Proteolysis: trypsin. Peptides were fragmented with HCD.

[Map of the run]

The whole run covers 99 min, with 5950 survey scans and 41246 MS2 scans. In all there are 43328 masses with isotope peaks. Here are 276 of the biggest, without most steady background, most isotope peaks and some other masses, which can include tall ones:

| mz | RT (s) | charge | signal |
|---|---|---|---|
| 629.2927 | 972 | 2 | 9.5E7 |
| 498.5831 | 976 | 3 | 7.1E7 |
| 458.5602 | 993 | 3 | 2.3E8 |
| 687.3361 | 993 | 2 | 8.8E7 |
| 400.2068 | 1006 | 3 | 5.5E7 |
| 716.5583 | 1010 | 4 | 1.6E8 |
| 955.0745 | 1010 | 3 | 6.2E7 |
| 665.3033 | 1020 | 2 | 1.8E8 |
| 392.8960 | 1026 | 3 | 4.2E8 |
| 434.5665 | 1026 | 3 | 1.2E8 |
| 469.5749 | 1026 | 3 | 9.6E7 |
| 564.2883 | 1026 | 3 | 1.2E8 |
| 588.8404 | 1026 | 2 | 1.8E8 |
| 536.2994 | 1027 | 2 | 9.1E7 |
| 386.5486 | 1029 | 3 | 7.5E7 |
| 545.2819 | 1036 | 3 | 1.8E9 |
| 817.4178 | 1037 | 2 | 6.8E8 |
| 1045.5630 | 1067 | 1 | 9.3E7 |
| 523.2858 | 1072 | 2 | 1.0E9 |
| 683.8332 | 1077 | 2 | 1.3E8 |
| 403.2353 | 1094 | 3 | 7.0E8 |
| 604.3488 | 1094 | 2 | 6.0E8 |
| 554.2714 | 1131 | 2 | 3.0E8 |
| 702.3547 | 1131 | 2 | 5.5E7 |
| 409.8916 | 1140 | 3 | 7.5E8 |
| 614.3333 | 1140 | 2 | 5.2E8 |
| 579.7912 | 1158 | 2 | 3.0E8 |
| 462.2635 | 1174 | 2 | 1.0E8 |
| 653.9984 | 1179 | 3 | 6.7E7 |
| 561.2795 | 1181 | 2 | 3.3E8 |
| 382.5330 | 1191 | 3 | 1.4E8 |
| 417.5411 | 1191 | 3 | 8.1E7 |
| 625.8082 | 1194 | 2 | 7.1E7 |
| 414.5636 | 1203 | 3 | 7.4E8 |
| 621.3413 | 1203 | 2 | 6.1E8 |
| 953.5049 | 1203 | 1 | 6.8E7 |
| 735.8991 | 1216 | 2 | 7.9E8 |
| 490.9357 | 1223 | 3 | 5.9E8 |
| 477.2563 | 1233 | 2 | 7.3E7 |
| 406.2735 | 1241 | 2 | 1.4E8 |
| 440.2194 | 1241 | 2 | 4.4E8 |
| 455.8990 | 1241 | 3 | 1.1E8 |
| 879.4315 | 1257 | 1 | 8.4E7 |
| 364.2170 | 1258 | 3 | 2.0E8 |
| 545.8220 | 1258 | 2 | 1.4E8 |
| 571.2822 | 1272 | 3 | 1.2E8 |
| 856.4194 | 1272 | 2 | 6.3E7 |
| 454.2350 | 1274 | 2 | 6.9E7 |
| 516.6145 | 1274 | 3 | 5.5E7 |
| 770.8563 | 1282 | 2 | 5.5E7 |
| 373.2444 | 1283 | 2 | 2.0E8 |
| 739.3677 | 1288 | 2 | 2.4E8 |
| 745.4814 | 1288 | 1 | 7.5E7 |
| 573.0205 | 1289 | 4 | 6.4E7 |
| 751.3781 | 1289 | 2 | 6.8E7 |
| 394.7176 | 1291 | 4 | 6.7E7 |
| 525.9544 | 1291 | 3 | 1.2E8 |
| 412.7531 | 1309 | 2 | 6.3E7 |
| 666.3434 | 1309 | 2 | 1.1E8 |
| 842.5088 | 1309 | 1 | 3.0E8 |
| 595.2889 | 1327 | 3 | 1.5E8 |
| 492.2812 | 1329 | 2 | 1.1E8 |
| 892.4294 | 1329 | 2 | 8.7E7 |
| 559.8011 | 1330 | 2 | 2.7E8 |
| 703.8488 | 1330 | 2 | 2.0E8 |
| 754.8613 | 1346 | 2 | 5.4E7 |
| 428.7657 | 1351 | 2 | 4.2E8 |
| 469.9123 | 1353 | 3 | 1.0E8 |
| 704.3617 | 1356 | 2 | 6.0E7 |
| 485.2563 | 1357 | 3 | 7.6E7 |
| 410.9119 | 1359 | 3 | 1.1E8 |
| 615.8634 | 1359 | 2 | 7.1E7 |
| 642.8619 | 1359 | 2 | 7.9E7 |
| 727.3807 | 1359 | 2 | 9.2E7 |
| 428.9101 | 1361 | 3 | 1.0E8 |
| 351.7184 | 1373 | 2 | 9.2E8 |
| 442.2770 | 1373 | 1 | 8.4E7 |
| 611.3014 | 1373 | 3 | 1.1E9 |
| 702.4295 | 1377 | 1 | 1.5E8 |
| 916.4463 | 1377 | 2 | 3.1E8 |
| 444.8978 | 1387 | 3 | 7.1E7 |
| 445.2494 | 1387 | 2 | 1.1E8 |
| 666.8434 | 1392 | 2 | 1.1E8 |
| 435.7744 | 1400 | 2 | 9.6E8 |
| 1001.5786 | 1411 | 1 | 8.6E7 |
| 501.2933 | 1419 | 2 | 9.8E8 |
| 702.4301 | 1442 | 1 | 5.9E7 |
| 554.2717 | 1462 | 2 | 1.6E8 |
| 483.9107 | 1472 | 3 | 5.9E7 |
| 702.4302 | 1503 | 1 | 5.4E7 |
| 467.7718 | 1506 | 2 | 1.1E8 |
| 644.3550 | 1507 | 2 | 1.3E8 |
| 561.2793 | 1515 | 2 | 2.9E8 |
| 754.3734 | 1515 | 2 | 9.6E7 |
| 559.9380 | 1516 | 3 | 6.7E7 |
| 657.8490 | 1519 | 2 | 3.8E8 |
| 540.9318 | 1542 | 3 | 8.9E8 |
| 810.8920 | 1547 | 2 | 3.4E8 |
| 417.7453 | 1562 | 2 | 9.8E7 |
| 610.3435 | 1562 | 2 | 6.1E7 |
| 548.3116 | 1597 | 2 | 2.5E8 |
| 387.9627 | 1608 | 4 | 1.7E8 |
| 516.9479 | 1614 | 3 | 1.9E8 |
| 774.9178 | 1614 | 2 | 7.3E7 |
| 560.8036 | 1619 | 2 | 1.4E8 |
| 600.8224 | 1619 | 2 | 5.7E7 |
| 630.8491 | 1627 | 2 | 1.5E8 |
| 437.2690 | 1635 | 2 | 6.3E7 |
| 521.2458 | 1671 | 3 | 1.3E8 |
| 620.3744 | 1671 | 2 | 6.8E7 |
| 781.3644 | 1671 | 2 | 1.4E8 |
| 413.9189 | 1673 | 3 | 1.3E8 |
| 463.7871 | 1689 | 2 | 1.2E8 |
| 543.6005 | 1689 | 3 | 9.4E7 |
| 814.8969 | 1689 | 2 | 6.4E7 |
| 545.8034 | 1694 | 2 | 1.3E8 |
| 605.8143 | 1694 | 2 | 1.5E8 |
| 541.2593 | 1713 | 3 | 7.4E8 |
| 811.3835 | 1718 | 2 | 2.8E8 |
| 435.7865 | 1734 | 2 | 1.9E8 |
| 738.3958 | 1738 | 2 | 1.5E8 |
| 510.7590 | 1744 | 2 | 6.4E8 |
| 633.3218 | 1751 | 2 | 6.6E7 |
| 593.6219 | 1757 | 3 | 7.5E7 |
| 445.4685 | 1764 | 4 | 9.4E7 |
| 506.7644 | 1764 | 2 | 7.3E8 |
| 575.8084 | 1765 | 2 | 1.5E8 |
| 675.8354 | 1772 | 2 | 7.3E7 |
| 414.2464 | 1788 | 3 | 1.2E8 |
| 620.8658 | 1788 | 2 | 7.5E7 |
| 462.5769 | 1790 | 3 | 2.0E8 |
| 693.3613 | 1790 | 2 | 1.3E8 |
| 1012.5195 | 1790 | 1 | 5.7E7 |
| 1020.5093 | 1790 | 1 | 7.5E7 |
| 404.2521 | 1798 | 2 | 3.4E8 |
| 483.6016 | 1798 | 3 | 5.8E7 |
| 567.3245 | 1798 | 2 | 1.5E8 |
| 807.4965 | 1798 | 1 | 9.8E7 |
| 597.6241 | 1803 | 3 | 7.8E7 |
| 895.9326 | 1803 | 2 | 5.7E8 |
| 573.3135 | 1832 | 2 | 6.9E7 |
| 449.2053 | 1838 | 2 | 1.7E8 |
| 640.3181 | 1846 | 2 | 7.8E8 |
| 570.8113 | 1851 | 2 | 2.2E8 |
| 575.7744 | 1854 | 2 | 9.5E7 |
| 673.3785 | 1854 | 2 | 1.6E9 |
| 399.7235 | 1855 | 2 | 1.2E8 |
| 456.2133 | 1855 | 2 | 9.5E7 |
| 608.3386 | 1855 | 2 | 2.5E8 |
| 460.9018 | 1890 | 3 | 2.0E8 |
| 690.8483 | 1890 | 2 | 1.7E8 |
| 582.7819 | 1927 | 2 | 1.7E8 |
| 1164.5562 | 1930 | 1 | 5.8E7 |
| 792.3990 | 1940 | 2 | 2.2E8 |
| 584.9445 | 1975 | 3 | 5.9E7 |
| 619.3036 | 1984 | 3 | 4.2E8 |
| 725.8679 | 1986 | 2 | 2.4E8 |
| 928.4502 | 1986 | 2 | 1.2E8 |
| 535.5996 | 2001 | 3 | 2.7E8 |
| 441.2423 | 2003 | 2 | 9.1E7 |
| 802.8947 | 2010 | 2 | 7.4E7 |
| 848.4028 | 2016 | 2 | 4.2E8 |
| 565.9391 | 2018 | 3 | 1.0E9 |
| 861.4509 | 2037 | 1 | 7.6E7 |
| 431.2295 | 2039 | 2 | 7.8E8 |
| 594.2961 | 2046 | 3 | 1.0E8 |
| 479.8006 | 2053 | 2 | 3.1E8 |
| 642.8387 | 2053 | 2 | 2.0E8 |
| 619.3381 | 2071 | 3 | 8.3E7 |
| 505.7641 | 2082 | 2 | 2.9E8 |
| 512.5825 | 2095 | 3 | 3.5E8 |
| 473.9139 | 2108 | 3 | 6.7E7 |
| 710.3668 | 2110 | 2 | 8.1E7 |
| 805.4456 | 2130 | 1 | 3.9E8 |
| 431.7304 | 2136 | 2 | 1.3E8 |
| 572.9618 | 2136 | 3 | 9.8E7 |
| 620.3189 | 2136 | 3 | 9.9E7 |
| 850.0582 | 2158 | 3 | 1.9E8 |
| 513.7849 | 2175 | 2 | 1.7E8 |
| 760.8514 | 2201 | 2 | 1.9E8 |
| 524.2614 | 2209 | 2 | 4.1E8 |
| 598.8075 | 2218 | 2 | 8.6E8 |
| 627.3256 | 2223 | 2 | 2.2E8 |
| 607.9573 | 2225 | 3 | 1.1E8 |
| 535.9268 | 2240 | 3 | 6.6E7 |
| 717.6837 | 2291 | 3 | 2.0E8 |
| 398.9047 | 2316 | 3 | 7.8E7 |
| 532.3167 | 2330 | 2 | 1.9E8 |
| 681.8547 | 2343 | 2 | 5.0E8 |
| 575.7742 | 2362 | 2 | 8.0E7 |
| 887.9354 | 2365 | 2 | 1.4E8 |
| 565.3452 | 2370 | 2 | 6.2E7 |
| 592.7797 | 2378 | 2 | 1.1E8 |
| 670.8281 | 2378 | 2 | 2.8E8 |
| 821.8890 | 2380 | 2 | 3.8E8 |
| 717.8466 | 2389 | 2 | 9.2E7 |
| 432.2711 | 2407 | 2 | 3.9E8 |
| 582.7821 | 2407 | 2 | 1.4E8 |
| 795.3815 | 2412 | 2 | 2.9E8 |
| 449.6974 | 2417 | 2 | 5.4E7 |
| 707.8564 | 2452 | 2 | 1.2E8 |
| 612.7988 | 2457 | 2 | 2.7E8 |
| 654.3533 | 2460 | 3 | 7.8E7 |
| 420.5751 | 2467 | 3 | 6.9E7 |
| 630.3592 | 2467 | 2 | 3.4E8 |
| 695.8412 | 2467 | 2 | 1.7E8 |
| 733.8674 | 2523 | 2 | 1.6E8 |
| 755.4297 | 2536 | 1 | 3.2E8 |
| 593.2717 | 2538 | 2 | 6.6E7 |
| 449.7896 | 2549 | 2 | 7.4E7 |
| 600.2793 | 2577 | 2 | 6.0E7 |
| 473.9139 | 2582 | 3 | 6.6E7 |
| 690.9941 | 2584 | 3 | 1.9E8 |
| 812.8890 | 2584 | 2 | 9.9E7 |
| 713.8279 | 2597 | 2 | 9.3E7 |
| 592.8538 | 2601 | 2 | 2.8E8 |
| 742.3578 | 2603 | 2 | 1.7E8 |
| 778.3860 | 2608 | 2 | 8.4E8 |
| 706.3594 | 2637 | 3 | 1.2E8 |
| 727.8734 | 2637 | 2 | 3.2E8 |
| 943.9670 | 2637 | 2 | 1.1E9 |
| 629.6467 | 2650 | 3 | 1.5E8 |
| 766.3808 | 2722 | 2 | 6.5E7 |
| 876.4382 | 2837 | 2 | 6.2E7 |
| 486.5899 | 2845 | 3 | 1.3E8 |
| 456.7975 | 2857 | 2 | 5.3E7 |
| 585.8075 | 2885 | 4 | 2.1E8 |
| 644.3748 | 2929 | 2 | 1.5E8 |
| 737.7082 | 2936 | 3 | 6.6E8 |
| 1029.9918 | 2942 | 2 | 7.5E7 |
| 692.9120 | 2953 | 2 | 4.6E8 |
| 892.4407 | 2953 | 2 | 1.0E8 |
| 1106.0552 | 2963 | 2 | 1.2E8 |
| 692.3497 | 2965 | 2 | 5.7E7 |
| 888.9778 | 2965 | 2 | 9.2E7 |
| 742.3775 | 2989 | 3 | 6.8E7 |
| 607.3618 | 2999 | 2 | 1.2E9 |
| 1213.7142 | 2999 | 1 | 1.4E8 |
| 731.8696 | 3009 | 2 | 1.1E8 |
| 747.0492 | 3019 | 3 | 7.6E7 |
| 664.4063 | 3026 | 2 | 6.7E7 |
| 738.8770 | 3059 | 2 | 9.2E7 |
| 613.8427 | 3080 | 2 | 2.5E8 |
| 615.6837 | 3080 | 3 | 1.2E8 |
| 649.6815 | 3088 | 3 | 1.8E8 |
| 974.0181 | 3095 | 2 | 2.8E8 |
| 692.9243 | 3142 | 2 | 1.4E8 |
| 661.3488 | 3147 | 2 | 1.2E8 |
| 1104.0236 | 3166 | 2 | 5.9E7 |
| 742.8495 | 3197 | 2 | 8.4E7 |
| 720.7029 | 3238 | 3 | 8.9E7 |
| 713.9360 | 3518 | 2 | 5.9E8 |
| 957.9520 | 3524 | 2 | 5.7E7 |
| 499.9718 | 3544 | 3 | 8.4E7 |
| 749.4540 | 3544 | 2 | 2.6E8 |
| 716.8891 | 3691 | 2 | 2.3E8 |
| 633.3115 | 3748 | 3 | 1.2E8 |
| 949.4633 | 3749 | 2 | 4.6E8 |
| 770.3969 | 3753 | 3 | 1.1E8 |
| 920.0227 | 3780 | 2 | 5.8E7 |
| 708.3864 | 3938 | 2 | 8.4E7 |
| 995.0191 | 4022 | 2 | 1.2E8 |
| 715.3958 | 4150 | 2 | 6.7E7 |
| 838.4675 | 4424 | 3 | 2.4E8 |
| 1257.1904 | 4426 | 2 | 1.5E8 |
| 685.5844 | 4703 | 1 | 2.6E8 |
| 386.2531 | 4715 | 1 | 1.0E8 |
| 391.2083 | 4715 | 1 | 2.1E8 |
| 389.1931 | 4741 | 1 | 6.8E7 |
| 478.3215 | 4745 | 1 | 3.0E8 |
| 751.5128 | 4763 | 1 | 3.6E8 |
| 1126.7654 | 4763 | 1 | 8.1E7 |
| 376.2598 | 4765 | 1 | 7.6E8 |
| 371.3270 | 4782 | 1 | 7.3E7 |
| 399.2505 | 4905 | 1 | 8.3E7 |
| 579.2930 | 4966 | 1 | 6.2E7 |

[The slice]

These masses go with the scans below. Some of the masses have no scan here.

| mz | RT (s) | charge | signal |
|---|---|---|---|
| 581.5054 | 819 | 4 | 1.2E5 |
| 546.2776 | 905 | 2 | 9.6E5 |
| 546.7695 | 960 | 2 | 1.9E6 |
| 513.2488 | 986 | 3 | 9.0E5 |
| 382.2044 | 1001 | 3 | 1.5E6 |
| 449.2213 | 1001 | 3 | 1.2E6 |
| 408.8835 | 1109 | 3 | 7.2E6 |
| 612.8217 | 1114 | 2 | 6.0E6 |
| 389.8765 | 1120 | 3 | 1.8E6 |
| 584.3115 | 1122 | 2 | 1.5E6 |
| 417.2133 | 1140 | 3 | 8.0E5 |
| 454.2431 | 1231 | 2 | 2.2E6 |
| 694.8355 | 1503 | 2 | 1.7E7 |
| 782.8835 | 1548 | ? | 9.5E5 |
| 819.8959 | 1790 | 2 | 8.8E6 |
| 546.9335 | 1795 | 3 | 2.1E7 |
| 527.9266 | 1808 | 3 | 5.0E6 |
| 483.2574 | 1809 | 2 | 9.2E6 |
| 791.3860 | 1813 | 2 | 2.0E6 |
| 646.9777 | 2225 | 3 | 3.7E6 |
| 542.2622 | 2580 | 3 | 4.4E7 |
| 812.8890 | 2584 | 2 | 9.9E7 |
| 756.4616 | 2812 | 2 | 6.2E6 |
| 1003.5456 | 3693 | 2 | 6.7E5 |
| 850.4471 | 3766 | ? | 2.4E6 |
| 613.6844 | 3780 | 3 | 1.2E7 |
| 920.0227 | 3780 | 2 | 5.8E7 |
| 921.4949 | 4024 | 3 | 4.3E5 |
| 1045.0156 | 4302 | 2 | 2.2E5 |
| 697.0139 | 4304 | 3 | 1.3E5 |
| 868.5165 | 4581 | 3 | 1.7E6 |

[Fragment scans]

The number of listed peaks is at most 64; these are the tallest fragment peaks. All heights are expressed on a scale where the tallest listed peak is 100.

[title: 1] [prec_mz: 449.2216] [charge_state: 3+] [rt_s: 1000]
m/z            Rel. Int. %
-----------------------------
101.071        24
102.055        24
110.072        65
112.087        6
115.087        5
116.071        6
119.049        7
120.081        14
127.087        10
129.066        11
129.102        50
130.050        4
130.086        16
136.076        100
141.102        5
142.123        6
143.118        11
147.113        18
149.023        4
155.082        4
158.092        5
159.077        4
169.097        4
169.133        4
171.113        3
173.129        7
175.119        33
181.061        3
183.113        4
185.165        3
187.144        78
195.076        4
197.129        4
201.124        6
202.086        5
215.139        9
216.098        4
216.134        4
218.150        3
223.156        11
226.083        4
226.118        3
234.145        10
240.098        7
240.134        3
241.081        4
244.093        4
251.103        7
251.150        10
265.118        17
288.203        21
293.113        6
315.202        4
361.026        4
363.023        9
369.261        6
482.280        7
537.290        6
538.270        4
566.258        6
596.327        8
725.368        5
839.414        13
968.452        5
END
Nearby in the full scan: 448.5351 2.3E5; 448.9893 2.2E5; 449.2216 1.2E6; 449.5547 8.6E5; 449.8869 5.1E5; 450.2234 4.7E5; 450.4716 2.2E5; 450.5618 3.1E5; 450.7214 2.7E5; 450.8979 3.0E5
Candidates, best first:
1. TLYENENGHIR - 0.99
Identified fragments:
| m/z | ion |
|---|---|
| 175.119 | y1+ |
| 288.203 | y2+ |
| 482.280 | y4+ |
| 596.327 | y5+ |
| 725.368 | y6+ |
| 839.414 | y7+ |
| 968.452 | y8+ |
| 566.258 | y9++ |
| 215.139 | b2+ |
| 158.092 | y1-NH3+ |
| 197.129 | b2-H2O+ |
| 187.144 | a2+ |
| 216.098 | int. EN-CO |
| 223.156 | int. HI-CO |
| 226.083 | int. EN-H2O |
| 244.093 | int. EN |
| 251.150 | int. HI |
| 265.118 | int. YE-CO |
| 293.113 | int. YE |
| 102.055 | Imm-E |
| 110.072 | Imm-H |
| 112.087 | Imm-R-NH3 |
| 136.076 | Imm-Y |

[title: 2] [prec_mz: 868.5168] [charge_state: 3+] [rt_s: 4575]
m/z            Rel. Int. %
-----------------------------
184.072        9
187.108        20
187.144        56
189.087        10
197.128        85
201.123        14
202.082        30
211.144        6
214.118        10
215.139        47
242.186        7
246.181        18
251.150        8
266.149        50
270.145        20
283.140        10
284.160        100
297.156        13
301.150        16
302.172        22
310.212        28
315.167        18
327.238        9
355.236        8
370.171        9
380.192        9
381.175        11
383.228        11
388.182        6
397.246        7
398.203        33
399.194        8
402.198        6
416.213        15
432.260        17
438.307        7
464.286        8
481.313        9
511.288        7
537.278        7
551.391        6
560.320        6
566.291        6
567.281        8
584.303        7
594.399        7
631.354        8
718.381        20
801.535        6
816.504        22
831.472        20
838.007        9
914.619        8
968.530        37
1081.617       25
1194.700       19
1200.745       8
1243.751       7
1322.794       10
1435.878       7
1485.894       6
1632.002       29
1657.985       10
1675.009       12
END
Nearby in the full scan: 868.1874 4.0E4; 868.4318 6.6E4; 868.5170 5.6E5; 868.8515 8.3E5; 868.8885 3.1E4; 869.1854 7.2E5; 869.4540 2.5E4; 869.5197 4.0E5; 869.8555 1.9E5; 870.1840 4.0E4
Candidates, best first: none found

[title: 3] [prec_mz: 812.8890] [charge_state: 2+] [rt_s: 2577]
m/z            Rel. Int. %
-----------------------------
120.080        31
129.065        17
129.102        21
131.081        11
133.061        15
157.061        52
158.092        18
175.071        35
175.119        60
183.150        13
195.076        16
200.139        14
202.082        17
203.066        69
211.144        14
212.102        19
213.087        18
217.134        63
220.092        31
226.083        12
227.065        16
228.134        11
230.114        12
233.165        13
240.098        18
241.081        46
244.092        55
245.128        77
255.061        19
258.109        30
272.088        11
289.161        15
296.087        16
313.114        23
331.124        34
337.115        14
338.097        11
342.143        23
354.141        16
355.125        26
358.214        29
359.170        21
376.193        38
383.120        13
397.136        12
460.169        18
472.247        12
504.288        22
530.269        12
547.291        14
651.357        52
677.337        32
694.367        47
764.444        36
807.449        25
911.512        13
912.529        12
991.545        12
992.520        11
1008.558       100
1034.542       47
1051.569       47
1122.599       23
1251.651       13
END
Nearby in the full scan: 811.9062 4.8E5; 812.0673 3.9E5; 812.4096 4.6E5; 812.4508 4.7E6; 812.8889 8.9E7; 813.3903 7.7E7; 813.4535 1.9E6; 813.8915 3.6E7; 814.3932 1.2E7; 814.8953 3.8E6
Candidates, best first:
1. SDQENPFIFK[+43.0058]SNR - 0.85
Identified fragments:
| m/z | ion |
|---|---|
| 175.119 | y1+ |
| 289.161 | y2+ |
| 376.193 | y3+ |
| 547.291 | y4+ |
| 694.367 | y5+ |
| 807.449 | y6+ |
| 1051.569 | y8+ |
| 203.066 | b2+ |
| 331.124 | b3+ |
| 460.169 | b4+ |
| 158.092 | y1-NH3+ |
| 359.170 | y3-NH3+ |
| 530.269 | y4-NH3+ |
| 677.337 | y5-NH3+ |
| 1034.542 | y8-NH3+ |
| 313.114 | b3-H2O+ |
| 175.071 | a2+ |
| 358.214 | int. PFI |
| 120.080 | Imm-F |

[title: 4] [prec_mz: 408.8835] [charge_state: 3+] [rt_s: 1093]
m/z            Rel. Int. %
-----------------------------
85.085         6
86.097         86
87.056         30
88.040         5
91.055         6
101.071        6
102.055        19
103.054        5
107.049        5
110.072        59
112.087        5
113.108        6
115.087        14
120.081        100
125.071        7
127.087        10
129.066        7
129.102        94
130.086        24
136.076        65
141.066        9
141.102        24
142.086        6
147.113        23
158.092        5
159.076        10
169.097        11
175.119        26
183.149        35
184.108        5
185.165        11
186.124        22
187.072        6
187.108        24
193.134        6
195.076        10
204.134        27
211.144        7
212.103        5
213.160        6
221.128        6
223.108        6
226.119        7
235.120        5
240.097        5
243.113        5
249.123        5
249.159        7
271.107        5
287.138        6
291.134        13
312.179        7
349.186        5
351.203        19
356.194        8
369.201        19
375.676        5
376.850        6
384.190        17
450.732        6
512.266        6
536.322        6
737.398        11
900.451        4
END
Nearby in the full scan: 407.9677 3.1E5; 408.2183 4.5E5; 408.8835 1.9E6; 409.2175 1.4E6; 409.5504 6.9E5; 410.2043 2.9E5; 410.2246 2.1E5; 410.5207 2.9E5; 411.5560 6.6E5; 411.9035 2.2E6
Candidates, best first:
1. NPIYSNK[+57.0215]FGK - 0.90
Identified fragments:
| m/z | ion |
|---|---|
| 147.113 | y1+ |
| 204.134 | y2+ |
| 351.203 | y3+ |
| 536.322 | y4+ |
| 737.398 | y6+ |
| 369.201 | y6++ |
| 900.451 | y7+ |
| 450.732 | y7++ |
| 212.103 | b2+ |
| 129.102 | y1-H2O+ |
| 130.086 | y1-NH3+ |
| 186.124 | y2-H2O+ |
| 187.108 | y2-NH3+ |
| 195.076 | b2-NH3+ |
| 87.056 | a1+ |
| 184.108 | a2+ |
| 183.149 | int. PI-CO |
| 211.144 | int. PI |
| 86.097 | Imm-L/I |
| 120.081 | Imm-F |
| 136.076 | Imm-Y |

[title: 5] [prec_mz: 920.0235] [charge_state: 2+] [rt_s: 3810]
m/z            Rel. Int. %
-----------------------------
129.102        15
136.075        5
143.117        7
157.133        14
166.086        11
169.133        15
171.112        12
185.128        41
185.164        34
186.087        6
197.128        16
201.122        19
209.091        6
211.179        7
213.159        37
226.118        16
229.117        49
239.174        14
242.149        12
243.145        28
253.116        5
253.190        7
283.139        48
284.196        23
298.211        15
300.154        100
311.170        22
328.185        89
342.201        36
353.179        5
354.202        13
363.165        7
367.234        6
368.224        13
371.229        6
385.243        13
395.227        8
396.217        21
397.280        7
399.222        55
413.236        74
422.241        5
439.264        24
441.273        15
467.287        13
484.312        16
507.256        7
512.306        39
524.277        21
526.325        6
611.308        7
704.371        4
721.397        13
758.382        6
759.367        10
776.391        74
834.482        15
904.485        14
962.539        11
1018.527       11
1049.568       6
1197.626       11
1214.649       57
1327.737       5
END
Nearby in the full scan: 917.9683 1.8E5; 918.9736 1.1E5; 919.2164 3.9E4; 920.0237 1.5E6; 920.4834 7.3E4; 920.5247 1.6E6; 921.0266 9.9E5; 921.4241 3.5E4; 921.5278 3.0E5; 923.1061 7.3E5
Candidates, best first:
1. VLDLAIPVNKPGQLQSF - 0.99
Identified fragments:
| m/z | ion |
|---|---|
| 166.086 | y1+ |
| 253.116 | y2+ |
| 776.391 | y7+ |
| 904.485 | y8+ |
| 1018.527 | y9+ |
| 1214.649 | y11+ |
| 1327.737 | y12+ |
| 213.159 | b2+ |
| 328.185 | b3+ |
| 441.273 | b4+ |
| 512.306 | b5+ |
| 363.165 | y3-H2O+ |
| 758.382 | y7-H2O+ |
| 759.367 | y7-NH3+ |
| 1197.626 | y11-NH3+ |
| 185.164 | a2+ |
| 484.312 | a5+ |
| 283.139 | int. PGQ |
| 298.211 | int. LAI |
| 300.154 | int. DLA |
| 311.170 | int. PVN |
| 342.201 | int. LDL |
| 413.236 | int. LDLA |
| 439.264 | int. PVNK |
| 524.277 | int. PGQLQ |

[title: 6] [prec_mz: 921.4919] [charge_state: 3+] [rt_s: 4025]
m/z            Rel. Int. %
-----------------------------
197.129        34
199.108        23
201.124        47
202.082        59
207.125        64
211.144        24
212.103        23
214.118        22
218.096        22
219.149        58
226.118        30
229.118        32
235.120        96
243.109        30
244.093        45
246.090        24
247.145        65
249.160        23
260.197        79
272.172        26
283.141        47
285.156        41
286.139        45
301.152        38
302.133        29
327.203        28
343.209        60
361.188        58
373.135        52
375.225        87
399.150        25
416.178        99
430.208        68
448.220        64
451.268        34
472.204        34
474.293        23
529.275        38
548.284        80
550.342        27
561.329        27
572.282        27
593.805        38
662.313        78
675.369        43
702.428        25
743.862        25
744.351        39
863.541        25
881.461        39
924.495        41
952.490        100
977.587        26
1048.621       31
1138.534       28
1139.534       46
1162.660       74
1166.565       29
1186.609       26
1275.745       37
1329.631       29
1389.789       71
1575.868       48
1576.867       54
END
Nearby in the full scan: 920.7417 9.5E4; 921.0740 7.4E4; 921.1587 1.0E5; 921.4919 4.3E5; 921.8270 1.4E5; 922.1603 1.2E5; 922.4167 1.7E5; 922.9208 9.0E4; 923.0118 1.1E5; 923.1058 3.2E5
Candidates, best first:
1. LYRN[+0.9840]GIYAPHWNINANSLLYVIR selected as M+1 - 0.90
Identified fragments:
| m/z | ion |
|---|---|
| 550.342 | y4+ |
| 863.541 | y7+ |
| 977.587 | y8+ |
| 1048.621 | y9+ |
| 1162.660 | y10+ |
| 1275.745 | y11+ |
| 1389.789 | y12+ |
| 1575.868 | y13+ |
| 548.284 | b4+ |
| 881.461 | b7+ |
| 952.490 | b8+ |
| 1186.609 | b10+ |
| 593.805 | b10++ |
| 743.862 | b12++ |
| 249.160 | a2+ |
| 924.495 | a8+ |
| 286.139 | int. N[+0.9840]GI |
| 1576.867 | y13+ isotope |

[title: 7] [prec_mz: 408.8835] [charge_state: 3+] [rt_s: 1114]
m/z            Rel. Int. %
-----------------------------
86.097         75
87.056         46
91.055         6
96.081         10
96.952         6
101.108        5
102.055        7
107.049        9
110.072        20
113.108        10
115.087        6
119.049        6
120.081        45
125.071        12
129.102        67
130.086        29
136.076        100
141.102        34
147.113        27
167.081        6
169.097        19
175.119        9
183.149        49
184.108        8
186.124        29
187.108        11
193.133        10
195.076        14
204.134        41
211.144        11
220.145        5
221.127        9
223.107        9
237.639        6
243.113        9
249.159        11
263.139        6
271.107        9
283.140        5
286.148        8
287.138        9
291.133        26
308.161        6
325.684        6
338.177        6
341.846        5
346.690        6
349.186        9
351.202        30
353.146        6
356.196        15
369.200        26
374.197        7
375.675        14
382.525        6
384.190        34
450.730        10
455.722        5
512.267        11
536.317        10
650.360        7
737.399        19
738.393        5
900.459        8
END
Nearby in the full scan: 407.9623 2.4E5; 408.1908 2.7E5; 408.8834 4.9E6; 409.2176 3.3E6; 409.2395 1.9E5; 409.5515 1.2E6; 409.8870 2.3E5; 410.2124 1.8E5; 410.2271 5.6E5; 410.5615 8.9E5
Same precursor as scan 4 and at about the same time. The peaks in common include that scan's y1+, y2+, y3+, y4+, y6+, y6++, y7+ and y7++.
Candidates, best first:
1. NPIYSNK[+57.0215]FGK - 0.90
Identified fragments:
| m/z | ion |
|---|---|
| 147.113 | y1+ |
| 204.134 | y2+ |
| 351.202 | y3+ |
| 536.317 | y4+ |
| 650.360 | y5+ |
| 325.684 | y5++ |
| 737.399 | y6+ |
| 369.200 | y6++ |
| 900.459 | y7+ |
| 450.730 | y7++ |
| 129.102 | y1-H2O+ |
| 130.086 | y1-NH3+ |
| 186.124 | y2-H2O+ |
| 187.108 | y2-NH3+ |
| 195.076 | b2-NH3+ |
| 308.161 | b3-NH3+ |
| 87.056 | a1+ |
| 184.108 | a2+ |
| 183.149 | int. PI-CO |
| 211.144 | int. PI |
| 86.097 | Imm-L/I |
| 101.108 | Imm-K |
| 120.081 | Imm-F |
| 136.076 | Imm-Y |

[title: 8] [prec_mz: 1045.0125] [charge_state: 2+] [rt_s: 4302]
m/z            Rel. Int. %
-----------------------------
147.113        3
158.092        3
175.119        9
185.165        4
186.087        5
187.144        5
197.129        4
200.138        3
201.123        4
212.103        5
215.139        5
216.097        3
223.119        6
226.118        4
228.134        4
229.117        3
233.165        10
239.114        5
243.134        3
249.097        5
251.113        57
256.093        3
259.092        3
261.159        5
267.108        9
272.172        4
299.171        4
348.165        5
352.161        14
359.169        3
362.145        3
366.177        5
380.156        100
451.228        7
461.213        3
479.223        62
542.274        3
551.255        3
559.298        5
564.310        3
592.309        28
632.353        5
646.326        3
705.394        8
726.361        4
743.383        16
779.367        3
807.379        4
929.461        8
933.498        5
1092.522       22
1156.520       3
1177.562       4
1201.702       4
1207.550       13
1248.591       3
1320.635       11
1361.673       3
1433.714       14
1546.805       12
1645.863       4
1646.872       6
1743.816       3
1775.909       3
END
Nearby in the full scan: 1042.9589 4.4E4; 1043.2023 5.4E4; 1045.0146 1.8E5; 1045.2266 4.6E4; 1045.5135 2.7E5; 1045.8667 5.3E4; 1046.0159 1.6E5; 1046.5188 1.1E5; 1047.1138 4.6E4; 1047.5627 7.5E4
Candidates, best first:
1. [+42.0106]-AHEVILLDYWPSPFGM[+15.9949]R - 0.95
Identified fragments:
| m/z | ion |
|---|---|
| 175.119 | y1+ |
| 807.379 | y7+ |
| 1156.520 | y9+ |
| 251.113 | b2+ |
| 380.156 | b3+ |
| 479.223 | b4+ |
| 592.309 | b5+ |
| 705.394 | b6+ |
| 933.498 | b8+ |
| 158.092 | y1-NH3+ |
| 559.298 | y5-CH4SO+ |
| 646.326 | y6-CH4SO+ |
| 743.383 | y7-CH4SO+ |
| 929.461 | y8-CH4SO+ |
| 1092.522 | y9-CH4SO+ |
| 1207.550 | y10-CH4SO+ |
| 1320.635 | y11-CH4SO+ |
| 1433.714 | y12-CH4SO+ |
| 1546.805 | y13-CH4SO+ |
| 1645.863 | y14-CH4SO+ |
| 362.145 | b3-H2O+ |
| 461.213 | b4-H2O+ |
| 223.119 | a2+ |
| 352.161 | a3+ |
| 451.228 | a4+ |
| 564.310 | a5+ |
| 201.123 | int. EV-CO |
| 229.117 | int. EV |
| 239.114 | int. HE-CO |
| 249.097 | int. HE-H2O |
| 267.108 | int. HE |
| 348.165 | int. HEV-H2O |
| 366.177 | int. HEV |
| 1646.872 | y14-CH4SO+ isotope |

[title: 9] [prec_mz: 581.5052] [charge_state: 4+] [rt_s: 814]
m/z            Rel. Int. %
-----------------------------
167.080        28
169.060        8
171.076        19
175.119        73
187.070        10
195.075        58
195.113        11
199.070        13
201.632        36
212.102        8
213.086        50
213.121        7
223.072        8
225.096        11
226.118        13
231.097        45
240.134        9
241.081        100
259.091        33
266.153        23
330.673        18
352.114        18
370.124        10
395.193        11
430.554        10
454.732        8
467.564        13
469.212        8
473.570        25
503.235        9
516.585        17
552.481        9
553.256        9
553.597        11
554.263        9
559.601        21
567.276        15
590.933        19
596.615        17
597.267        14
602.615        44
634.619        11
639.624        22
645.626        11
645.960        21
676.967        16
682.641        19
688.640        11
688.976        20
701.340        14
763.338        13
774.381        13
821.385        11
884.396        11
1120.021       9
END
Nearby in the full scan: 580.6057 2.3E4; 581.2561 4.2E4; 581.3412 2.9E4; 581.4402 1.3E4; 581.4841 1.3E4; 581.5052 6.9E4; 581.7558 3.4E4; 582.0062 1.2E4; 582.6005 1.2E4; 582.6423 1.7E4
Candidates, best first: no confident match

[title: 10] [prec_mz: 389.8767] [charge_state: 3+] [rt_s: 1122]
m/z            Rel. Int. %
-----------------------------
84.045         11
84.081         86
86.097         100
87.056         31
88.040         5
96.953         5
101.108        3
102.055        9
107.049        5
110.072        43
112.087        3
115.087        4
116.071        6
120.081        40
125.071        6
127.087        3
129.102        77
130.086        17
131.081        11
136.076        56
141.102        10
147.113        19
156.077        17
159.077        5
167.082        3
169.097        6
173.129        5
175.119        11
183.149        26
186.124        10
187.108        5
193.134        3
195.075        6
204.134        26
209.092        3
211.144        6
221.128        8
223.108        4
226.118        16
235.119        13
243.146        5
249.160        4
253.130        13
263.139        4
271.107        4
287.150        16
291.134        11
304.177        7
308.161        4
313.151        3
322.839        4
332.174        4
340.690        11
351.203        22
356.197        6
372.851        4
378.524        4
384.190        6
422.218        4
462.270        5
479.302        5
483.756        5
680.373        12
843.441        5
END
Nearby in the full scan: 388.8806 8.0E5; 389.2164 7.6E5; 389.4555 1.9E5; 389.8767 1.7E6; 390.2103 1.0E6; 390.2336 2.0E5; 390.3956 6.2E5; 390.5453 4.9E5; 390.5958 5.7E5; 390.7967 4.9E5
Compared with scan 4, this peptide measures about 57.02 Da lighter. Recurring here: scan 4's y1+, y2+ and y3+. Moved by the same mass, divided by the ion's charge: scan 4's y4+ to 479.302, y6+ to 680.373, y6++ to 340.690, y7+ to 843.441, y7++ to 422.218.
Candidates, best first:
1. NPIYSNKFGK - 0.99
Identified fragments:
| m/z | ion |
|---|---|
| 147.113 | y1+ |
| 204.134 | y2+ |
| 351.203 | y3+ |
| 479.302 | y4+ |
| 680.373 | y6+ |
| 340.690 | y6++ |
| 843.441 | y7+ |
| 422.218 | y7++ |
| 129.102 | y1-H2O+ |
| 130.086 | y1-NH3+ |
| 186.124 | y2-H2O+ |
| 187.108 | y2-NH3+ |
| 462.270 | y4-NH3+ |
| 332.174 | y6-NH3++ |
| 195.075 | b2-NH3+ |
| 308.161 | b3-NH3+ |
| 87.056 | a1+ |
| 183.149 | int. PI-CO |
| 211.144 | int. PI |
| 243.146 | int. NK |
| 84.081 | Imm-K-NH3 |
| 86.097 | Imm-L/I |
| 101.108 | Imm-K |
| 120.081 | Imm-F |
| 136.076 | Imm-Y |

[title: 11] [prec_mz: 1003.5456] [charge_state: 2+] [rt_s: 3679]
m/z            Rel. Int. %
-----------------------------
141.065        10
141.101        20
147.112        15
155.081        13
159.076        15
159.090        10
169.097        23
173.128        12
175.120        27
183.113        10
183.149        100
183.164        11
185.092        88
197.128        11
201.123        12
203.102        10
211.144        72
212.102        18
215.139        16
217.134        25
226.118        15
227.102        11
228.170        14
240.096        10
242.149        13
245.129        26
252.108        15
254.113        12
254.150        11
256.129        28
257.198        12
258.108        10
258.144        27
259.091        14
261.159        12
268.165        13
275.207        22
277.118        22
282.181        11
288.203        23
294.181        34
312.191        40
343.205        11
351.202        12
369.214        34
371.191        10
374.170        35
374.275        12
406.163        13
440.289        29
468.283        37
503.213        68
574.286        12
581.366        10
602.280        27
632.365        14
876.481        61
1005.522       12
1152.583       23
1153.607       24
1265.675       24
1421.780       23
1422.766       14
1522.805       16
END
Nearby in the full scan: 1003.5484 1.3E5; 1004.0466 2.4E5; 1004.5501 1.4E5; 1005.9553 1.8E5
Candidates, best first:
1. TTAPLTGVIFEPFEEVKK - 0.99
Identified fragments:
| m/z | ion |
|---|---|
| 147.112 | y1+ |
| 275.207 | y2+ |
| 374.275 | y3+ |
| 632.365 | y5+ |
| 876.481 | y7+ |
| 1005.522 | y8+ |
| 1152.583 | y9+ |
| 1265.675 | y10+ |
| 1522.805 | y13+ |
| 203.102 | b2+ |
| 371.191 | b4+ |
| 257.198 | y2-H2O+ |
| 185.092 | b2-H2O+ |
| 256.129 | b3-H2O+ |
| 258.144 | int. TGV |
| 282.181 | int. APL |
| 294.181 | int. PLT-H2O |
| 312.191 | int. PLT |
| 369.214 | int. PLTG |
| 374.170 | int. FEP |
| 406.163 | int. FEE |
| 468.283 | int. PLTGV |
| 503.213 | int. EPFE |
| 581.366 | int. PLTGVI |
| 602.280 | int. PFEEV |

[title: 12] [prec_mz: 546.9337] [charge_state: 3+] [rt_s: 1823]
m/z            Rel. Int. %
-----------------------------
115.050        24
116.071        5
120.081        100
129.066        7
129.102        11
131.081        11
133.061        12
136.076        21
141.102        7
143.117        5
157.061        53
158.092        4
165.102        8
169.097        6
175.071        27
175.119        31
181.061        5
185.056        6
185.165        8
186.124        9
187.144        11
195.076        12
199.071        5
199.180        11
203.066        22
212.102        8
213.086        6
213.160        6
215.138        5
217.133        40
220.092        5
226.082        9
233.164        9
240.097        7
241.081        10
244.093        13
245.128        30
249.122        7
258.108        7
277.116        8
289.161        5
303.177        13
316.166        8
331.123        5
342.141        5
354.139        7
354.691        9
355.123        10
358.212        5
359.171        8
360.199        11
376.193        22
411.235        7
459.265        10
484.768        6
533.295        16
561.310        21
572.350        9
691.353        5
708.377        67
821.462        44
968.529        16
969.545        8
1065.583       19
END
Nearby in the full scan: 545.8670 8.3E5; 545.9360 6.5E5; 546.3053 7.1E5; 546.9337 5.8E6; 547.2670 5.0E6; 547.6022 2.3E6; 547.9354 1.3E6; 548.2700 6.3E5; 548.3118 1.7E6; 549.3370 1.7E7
Against scan 3, this peptide measures about 14.02 Da heavier. Shared peaks include that scan's b2+, b3+, y1+, y2+ and y3+. Shifted by that mass: that scan's y4+ to 561.310, y5+ to 708.377, y6+ to 821.462, y8+ to 1065.583.
Candidates, best first:
1. SDQENPFIFK[+57.0215]SNR - 0.90
Identified fragments:
| m/z | ion |
|---|---|
| 175.119 | y1+ |
| 289.161 | y2+ |
| 376.193 | y3+ |
| 561.310 | y4+ |
| 708.377 | y5+ |
| 354.691 | y5++ |
| 821.462 | y6+ |
| 411.235 | y6++ |
| 968.529 | y7+ |
| 484.768 | y7++ |
| 1065.583 | y8+ |
| 533.295 | y8++ |
| 203.066 | b2+ |
| 331.123 | b3+ |
| 158.092 | y1-NH3+ |
| 359.171 | y3-NH3+ |
| 691.353 | y5-NH3+ |
| 185.056 | b2-H2O+ |
| 175.071 | a2+ |
| 212.102 | int. NP |
| 217.133 | int. PF-CO |
| 240.097 | int. QE-H2O |
| 244.093 | int. DQ |
| 245.128 | int. PF |
| 258.108 | int. QE |
| 358.212 | int. PFI |
| 120.081 | Imm-F |

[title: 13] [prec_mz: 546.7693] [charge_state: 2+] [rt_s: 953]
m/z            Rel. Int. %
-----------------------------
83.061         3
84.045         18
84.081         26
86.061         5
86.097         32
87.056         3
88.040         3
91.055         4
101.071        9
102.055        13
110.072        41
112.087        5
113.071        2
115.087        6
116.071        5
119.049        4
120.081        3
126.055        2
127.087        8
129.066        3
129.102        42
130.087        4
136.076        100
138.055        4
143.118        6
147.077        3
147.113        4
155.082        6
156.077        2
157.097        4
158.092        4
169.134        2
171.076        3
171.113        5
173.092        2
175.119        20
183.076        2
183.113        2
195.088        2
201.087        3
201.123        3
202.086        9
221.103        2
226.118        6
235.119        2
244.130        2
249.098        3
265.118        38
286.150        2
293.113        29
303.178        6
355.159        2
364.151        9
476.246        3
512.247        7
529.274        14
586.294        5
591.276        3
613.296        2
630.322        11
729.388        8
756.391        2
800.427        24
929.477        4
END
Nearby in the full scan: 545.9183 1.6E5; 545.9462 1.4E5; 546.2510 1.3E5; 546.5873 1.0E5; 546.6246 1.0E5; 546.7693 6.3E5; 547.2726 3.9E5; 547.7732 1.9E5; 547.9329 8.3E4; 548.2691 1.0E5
Candidates, best first:
1. YEAVTPQ[+0.9840]QR - 0.95
Identified fragments:
| m/z | ion |
|---|---|
| 175.119 | y1+ |
| 303.178 | y2+ |
| 529.274 | y4+ |
| 630.322 | y5+ |
| 729.388 | y6+ |
| 800.427 | y7+ |
| 929.477 | y8+ |
| 293.113 | b2+ |
| 364.151 | b3+ |
| 158.092 | y1-NH3+ |
| 286.150 | y2-NH3+ |
| 512.247 | y4-NH3+ |
| 613.296 | y5-NH3+ |
| 265.118 | a2+ |
| 143.118 | int. AV-CO |
| 171.113 | int. AV |
| 173.092 | int. EA-CO |
| 183.076 | int. EA-H2O |
| 183.113 | int. VT-H2O |
| 201.087 | int. EA |
| 201.123 | int. VT |
| 355.159 | int. PQ[+0.9840]Q |
| 84.045 | Imm-E-H2O |
| 101.071 | Imm-Q |
| 102.055 | Imm-E |
| 112.087 | Imm-R-NH3 |
| 136.076 | Imm-Y |

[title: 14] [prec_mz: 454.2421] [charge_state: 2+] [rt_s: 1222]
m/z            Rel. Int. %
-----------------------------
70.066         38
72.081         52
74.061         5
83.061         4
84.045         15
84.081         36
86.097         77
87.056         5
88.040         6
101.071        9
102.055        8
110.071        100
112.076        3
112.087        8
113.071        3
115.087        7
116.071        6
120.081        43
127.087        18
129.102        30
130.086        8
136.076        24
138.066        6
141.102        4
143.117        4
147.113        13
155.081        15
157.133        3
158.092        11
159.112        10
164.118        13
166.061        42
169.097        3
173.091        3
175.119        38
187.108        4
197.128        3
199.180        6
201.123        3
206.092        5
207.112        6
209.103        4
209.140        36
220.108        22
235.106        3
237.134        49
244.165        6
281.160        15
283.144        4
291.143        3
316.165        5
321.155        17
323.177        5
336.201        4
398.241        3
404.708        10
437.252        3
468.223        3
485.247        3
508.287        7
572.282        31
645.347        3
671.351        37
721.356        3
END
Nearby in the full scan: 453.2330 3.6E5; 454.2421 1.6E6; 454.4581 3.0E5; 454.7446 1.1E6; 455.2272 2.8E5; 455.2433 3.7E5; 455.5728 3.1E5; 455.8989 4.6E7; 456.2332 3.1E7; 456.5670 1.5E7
Candidates, best first:
1. VHVSFYR - 0.99
Identified fragments:
| m/z | ion |
|---|---|
| 175.119 | y1+ |
| 485.247 | y3+ |
| 572.282 | y4+ |
| 671.351 | y5+ |
| 404.708 | y6++ |
| 237.134 | b2+ |
| 336.201 | b3+ |
| 158.092 | y1-NH3+ |
| 321.155 | y2-NH3+ |
| 468.223 | y3-NH3+ |
| 209.140 | a2+ |
| 159.112 | int. VS-CO |
| 169.097 | int. VS-H2O |
| 187.108 | int. VS |
| 207.112 | int. SF-CO |
| 235.106 | int. SF |
| 72.081 | Imm-V |
| 110.071 | Imm-H |
| 112.087 | Imm-R-NH3 |
| 120.081 | Imm-F |
| 136.076 | Imm-Y |

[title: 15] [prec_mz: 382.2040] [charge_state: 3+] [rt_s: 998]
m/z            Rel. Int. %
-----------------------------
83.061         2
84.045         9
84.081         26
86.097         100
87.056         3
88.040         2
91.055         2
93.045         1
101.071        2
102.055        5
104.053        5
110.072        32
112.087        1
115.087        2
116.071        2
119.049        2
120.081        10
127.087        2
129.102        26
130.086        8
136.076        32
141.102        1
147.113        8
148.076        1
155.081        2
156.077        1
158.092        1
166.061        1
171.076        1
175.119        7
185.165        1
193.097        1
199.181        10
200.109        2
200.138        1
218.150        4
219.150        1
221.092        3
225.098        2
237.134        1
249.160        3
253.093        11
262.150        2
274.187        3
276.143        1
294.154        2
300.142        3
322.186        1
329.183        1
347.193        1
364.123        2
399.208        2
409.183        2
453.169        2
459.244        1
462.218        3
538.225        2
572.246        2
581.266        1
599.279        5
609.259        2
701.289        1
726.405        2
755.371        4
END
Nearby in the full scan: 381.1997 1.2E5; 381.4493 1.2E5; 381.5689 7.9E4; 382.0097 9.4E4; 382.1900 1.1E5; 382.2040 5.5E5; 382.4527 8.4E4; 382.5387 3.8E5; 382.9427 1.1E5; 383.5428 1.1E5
Candidates, best first:
1. IIYGVHDEAK - 0.99
Identified fragments:
| m/z | ion |
|---|---|
| 147.113 | y1+ |
| 218.150 | y2+ |
| 347.193 | y3+ |
| 462.218 | y4+ |
| 599.279 | y5+ |
| 300.142 | y5++ |
| 755.371 | y7+ |
| 129.102 | y1-H2O+ |
| 130.086 | y1-NH3+ |
| 200.138 | y2-H2O+ |
| 329.183 | y3-H2O+ |
| 581.266 | y5-H2O+ |
| 199.181 | a2+ |
| 193.097 | int. YG-CO |
| 221.092 | int. YG |
| 225.098 | int. HD-CO |
| 237.134 | int. VH |
| 253.093 | int. HD |
| 294.154 | int. GVH |
| 409.183 | int. GVHD |
| 453.169 | int. HDEA |
| 84.045 | Imm-E-H2O |
| 84.081 | Imm-K-NH3 |
| 86.097 | Imm-L/I |
| 88.040 | Imm-D |
| 102.055 | Imm-E |
| 110.072 | Imm-H |
| 136.076 | Imm-Y |

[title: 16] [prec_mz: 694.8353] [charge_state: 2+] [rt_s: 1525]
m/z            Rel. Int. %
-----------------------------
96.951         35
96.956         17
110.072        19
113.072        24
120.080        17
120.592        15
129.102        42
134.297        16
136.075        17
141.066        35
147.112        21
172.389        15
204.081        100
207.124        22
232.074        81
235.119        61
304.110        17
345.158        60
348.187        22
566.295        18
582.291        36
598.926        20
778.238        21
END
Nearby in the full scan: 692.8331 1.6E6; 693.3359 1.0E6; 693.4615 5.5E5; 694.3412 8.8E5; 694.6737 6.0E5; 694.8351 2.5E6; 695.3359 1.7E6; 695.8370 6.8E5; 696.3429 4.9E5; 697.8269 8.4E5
Candidates, best first:
1. C[+57.0215]ALIDYAPHSNK - 0.80
Identified fragments:
| m/z | ion |
|---|---|
| 147.112 | y1+ |
| 348.187 | y3+ |
| 582.291 | y5+ |
| 232.074 | b2+ |
| 345.158 | b3+ |
| 129.102 | y1-H2O+ |
| 204.081 | a2+ |
| 207.124 | int. PH-CO |
| 235.119 | int. PH |
| 110.072 | Imm-H |
| 136.075 | Imm-Y |

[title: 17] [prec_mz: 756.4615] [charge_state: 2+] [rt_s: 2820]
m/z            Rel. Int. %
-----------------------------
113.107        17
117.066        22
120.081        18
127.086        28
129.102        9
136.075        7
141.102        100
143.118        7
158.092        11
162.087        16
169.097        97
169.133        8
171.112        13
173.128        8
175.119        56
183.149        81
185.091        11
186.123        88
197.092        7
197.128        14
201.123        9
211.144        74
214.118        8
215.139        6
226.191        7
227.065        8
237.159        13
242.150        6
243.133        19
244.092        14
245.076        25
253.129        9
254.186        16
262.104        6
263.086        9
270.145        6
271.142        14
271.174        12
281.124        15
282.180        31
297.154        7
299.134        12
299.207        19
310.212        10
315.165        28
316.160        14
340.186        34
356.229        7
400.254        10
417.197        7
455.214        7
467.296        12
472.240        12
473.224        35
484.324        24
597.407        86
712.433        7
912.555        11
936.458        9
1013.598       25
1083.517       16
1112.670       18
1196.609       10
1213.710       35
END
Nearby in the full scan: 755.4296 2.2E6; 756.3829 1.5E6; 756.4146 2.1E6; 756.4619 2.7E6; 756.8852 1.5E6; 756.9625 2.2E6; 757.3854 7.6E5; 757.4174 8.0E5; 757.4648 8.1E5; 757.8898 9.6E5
Candidates, best first:
1. IK[+57.0215]TVTSLDLPVLR - 0.45
2. [+57.0215]-IKTVTSLDLPVLR - 0.40
Positional isomers that this scan does not fully resolve.
Identified fragments (first sequence):
| m/z | ion |
|---|---|
| 175.119 | y1+ |
| 484.324 | y4+ |
| 597.407 | y5+ |
| 712.433 | y6+ |
| 912.555 | y8+ |
| 1013.598 | y9+ |
| 1112.670 | y10+ |
| 1213.710 | y11+ |
| 299.207 | b2+ |
| 400.254 | b3+ |
| 158.092 | y1-NH3+ |
| 271.174 | y2-NH3+ |
| 467.296 | y4-NH3+ |
| 282.180 | b2-NH3+ |
| 310.212 | int. LPV |
| 417.197 | int. TSLD |

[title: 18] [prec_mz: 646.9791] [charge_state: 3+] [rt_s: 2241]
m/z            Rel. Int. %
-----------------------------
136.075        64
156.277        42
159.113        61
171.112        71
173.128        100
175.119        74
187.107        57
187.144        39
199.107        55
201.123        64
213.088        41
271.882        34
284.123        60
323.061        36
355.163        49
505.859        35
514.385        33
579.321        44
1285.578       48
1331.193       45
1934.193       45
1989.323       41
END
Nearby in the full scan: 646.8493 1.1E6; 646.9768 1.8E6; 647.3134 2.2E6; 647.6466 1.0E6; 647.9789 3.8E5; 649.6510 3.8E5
Candidates, best first: unidentified

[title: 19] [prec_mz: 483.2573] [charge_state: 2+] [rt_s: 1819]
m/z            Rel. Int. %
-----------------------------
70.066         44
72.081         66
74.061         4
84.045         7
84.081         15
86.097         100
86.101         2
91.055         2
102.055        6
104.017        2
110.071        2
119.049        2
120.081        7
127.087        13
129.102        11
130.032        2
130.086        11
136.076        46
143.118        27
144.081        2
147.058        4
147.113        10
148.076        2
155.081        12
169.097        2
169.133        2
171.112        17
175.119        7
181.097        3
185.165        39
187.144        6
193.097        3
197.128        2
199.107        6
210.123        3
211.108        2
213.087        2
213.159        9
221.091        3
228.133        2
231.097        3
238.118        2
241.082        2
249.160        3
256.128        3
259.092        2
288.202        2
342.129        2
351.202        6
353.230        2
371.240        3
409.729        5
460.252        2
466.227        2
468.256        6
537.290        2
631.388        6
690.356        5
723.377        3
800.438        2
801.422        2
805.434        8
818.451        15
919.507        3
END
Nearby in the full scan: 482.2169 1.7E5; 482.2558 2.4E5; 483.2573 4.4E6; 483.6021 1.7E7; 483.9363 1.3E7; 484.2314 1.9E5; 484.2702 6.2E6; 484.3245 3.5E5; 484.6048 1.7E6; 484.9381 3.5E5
Candidates, best first:
1. KNEKDGFK - 0.85
Identified fragments:
| m/z | ion |
|---|---|
| 147.113 | y1+ |
| 351.202 | y3+ |
| 466.227 | y4+ |
| 723.377 | y6+ |
| 129.102 | y1-H2O+ |
| 130.086 | y1-NH3+ |
| 84.045 | Imm-E-H2O |
| 84.081 | Imm-K-NH3 |
| 102.055 | Imm-E |
| 120.081 | Imm-F |

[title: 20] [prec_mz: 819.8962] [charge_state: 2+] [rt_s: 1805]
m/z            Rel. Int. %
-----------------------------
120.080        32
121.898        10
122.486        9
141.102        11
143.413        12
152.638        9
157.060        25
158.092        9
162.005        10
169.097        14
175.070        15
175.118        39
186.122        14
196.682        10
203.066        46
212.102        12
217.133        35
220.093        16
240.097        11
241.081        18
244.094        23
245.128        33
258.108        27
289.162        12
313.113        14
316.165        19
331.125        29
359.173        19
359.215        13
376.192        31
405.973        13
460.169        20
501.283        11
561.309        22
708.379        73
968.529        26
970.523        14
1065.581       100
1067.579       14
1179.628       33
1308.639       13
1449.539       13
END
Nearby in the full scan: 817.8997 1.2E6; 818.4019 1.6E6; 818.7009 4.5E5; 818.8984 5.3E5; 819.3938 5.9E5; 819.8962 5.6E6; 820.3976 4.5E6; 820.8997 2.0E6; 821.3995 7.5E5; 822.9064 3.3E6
Same neutral mass as scan 12, in a different charge state and at about the same time. The peaks in common include scan 12's b3+, y1+, y2+, y3+, y4+, y5+, y7+ and y8+.
Candidates, best first:
1. SDQENPFIFK[+57.0215]SNR - 0.90
Identified fragments:
| m/z | ion |
|---|---|
| 175.118 | y1+ |
| 289.162 | y2+ |
| 376.192 | y3+ |
| 561.309 | y4+ |
| 708.379 | y5+ |
| 968.529 | y7+ |
| 1065.581 | y8+ |
| 1179.628 | y9+ |
| 203.066 | b2+ |
| 331.125 | b3+ |
| 460.169 | b4+ |
| 158.092 | y1-NH3+ |
| 313.113 | b3-H2O+ |
| 175.070 | a2+ |
| 212.102 | int. NP |
| 217.133 | int. PF-CO |
| 240.097 | int. QE-H2O |
| 244.094 | int. DQ |
| 245.128 | int. PF |
| 258.108 | int. QE |
| 359.173 | int. NPF |
| 120.080 | Imm-F |

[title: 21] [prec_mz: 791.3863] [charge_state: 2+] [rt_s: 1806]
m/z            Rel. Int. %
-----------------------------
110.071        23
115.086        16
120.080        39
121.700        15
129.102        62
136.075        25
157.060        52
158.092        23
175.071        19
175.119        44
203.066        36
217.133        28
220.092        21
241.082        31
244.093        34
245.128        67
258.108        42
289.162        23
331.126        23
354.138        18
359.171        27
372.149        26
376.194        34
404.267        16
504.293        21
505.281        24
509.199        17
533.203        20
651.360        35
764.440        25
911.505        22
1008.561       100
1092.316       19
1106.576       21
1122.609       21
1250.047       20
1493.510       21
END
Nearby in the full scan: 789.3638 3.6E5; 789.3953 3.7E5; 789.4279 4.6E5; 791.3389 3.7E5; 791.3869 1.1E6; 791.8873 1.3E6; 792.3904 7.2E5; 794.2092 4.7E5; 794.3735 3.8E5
Compared with scan 20, this peptide measures about 57.02 Da lighter. Recurring here: that scan's b2+, b3+, y1+, y2+ and y3+. Shifted by that mass: that scan's y4+ to 504.293, y5+ to 651.360, y7+ to 911.505, y8+ to 1008.561, y9+ to 1122.609.
Candidates, best first:
1. SDQENPFIFKSNR - 0.99
Identified fragments:
| m/z | ion |
|---|---|
| 175.119 | y1+ |
| 289.162 | y2+ |
| 376.194 | y3+ |
| 504.293 | y4+ |
| 651.360 | y5+ |
| 764.440 | y6+ |
| 911.505 | y7+ |
| 1008.561 | y8+ |
| 1122.609 | y9+ |
| 203.066 | b2+ |
| 331.126 | b3+ |
| 158.092 | y1-NH3+ |
| 359.171 | y3-NH3+ |
| 175.071 | a2+ |
| 217.133 | int. PF-CO |
| 244.093 | int. DQ |
| 245.128 | int. PF |
| 258.108 | int. QE |
| 354.138 | int. QEN-H2O |
| 372.149 | int. QEN |
| 505.281 | int. PFIF |
| 120.080 | Imm-F |

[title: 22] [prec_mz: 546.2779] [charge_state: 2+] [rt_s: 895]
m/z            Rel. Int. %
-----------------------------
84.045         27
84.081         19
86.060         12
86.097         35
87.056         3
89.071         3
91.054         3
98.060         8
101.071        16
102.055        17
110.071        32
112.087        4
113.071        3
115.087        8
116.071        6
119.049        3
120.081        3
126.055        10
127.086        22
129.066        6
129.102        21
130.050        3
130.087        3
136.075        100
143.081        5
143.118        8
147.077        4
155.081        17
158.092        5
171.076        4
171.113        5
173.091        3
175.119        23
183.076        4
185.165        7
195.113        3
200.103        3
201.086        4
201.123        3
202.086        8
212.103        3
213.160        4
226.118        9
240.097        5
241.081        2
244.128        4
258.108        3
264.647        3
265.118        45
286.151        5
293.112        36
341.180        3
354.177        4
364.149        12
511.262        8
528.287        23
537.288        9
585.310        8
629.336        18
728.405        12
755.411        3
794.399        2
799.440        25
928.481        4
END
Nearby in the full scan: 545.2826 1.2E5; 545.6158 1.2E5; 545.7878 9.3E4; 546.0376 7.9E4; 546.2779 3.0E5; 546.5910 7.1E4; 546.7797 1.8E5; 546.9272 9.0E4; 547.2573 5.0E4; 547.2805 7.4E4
Compared with scan 13, this peptide measures about 0.98 Da lighter. The peaks in common include scan 13's b2+, b3+ and y1+. Moved by the same mass: that scan's y4+ to 528.287, y5+ to 629.336, y6+ to 728.405, y7+ to 799.440, y8+ to 928.481.
Candidates, best first:
1. YEAVTPQQR - 0.99
Identified fragments:
| m/z | ion |
|---|---|
| 175.119 | y1+ |
| 528.287 | y4+ |
| 264.647 | y4++ |
| 629.336 | y5+ |
| 728.405 | y6+ |
| 799.440 | y7+ |
| 928.481 | y8+ |
| 293.112 | b2+ |
| 364.149 | b3+ |
| 158.092 | y1-NH3+ |
| 286.151 | y2-NH3+ |
| 511.262 | y4-NH3+ |
| 265.118 | a2+ |
| 143.118 | int. AV-CO |
| 171.113 | int. AV |
| 173.091 | int. EA-CO |
| 183.076 | int. EA-H2O |
| 201.086 | int. EA |
| 201.123 | int. VT |
| 226.118 | int. PQ |
| 354.177 | int. PQQ |
| 84.045 | Imm-E-H2O |
| 101.071 | Imm-Q |
| 102.055 | Imm-E |
| 112.087 | Imm-R-NH3 |
| 136.075 | Imm-Y |

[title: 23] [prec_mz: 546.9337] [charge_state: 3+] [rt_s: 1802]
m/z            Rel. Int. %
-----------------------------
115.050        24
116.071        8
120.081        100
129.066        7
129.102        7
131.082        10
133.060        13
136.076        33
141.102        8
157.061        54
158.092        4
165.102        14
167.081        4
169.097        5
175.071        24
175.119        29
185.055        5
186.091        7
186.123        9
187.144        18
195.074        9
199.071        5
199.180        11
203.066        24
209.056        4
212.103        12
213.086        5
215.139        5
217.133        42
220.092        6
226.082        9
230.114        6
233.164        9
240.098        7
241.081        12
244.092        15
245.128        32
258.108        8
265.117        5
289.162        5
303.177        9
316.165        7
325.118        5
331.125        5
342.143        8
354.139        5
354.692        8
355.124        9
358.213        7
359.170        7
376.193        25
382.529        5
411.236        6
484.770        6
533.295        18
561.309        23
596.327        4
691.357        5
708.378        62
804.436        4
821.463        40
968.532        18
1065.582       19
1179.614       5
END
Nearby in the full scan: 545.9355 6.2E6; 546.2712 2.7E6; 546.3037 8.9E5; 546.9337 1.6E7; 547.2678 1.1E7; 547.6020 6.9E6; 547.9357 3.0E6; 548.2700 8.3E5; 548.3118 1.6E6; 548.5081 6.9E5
The same precursor as scan 12 and at about the same time. The peaks in common include scan 12's y5+, y5++, y6+, y6++, y7+, y7++, y8+ and y8++.
Candidates, best first:
1. SDQENPFIFK[+57.0215]SNR - 0.90
Identified fragments:
| m/z | ion |
|---|---|
| 175.119 | y1+ |
| 289.162 | y2+ |
| 376.193 | y3+ |
| 561.309 | y4+ |
| 708.378 | y5+ |
| 354.692 | y5++ |
| 821.463 | y6+ |
| 411.236 | y6++ |
| 968.532 | y7+ |
| 484.770 | y7++ |
| 1065.582 | y8+ |
| 533.295 | y8++ |
| 203.066 | b2+ |
| 331.125 | b3+ |
| 158.092 | y1-NH3+ |
| 359.170 | y3-NH3+ |
| 691.357 | y5-NH3+ |
| 804.436 | y6-NH3+ |
| 185.055 | b2-H2O+ |
| 175.071 | a2+ |
| 212.103 | int. NP |
| 217.133 | int. PF-CO |
| 230.114 | int. QE-CO |
| 240.098 | int. QE-H2O |
| 244.092 | int. DQ |
| 245.128 | int. PF |
| 258.108 | int. QE |
| 358.213 | int. PFI |
| 120.081 | Imm-F |

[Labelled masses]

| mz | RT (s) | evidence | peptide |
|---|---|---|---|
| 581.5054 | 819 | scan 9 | unassigned |
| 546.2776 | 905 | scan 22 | YEAVTPQQR |
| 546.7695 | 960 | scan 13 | YEAVTPQ[+0.9840]QR |
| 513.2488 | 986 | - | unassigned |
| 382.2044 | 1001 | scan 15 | IIYGVHDEAK |
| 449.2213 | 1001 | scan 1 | TLYENENGHIR |
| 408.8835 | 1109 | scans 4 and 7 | NPIYSNK[+57.0215]FGK |
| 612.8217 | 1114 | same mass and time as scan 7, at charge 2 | NPIYSNK[+57.0215]FGK |
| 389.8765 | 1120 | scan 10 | NPIYSNKFGK |
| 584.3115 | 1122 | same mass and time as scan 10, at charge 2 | NPIYSNKFGK |
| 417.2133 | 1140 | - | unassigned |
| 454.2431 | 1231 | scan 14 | VHVSFYR |
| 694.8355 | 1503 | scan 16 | C[+57.0215]ALIDYAPHSNK (uncertain) |
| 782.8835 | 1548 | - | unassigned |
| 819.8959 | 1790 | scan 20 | SDQENPFIFK[+57.0215]SNR |
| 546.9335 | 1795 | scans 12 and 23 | SDQENPFIFK[+57.0215]SNR |
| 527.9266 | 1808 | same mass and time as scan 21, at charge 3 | SDQENPFIFKSNR |
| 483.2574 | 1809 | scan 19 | KNEKDGFK |
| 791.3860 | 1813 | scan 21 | SDQENPFIFKSNR |
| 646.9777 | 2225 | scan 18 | unassigned |
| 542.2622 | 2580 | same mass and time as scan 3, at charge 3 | SDQENPFIFK[+43.0058]SNR |
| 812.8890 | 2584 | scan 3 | SDQENPFIFK[+43.0058]SNR |
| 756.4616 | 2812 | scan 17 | IK[+57.0215]TVTSLDLPVLR (site uncertain) |
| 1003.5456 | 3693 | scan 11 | TTAPLTGVIFEPFEEVKK |
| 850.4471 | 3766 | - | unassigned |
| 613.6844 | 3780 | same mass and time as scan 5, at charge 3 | VLDLAIPVNKPGQLQSF |
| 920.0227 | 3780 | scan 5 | VLDLAIPVNKPGQLQSF |
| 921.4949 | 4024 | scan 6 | LYRN[+0.9840]GIYAPHWNINANSLLYVIR selected as M+1 |
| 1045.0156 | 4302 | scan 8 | [+42.0106]-AHEVILLDYWPSPFGM[+15.9949]R |
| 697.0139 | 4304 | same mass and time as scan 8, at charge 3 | [+42.0106]-AHEVILLDYWPSPFGM[+15.9949]R |
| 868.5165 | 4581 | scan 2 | unassigned |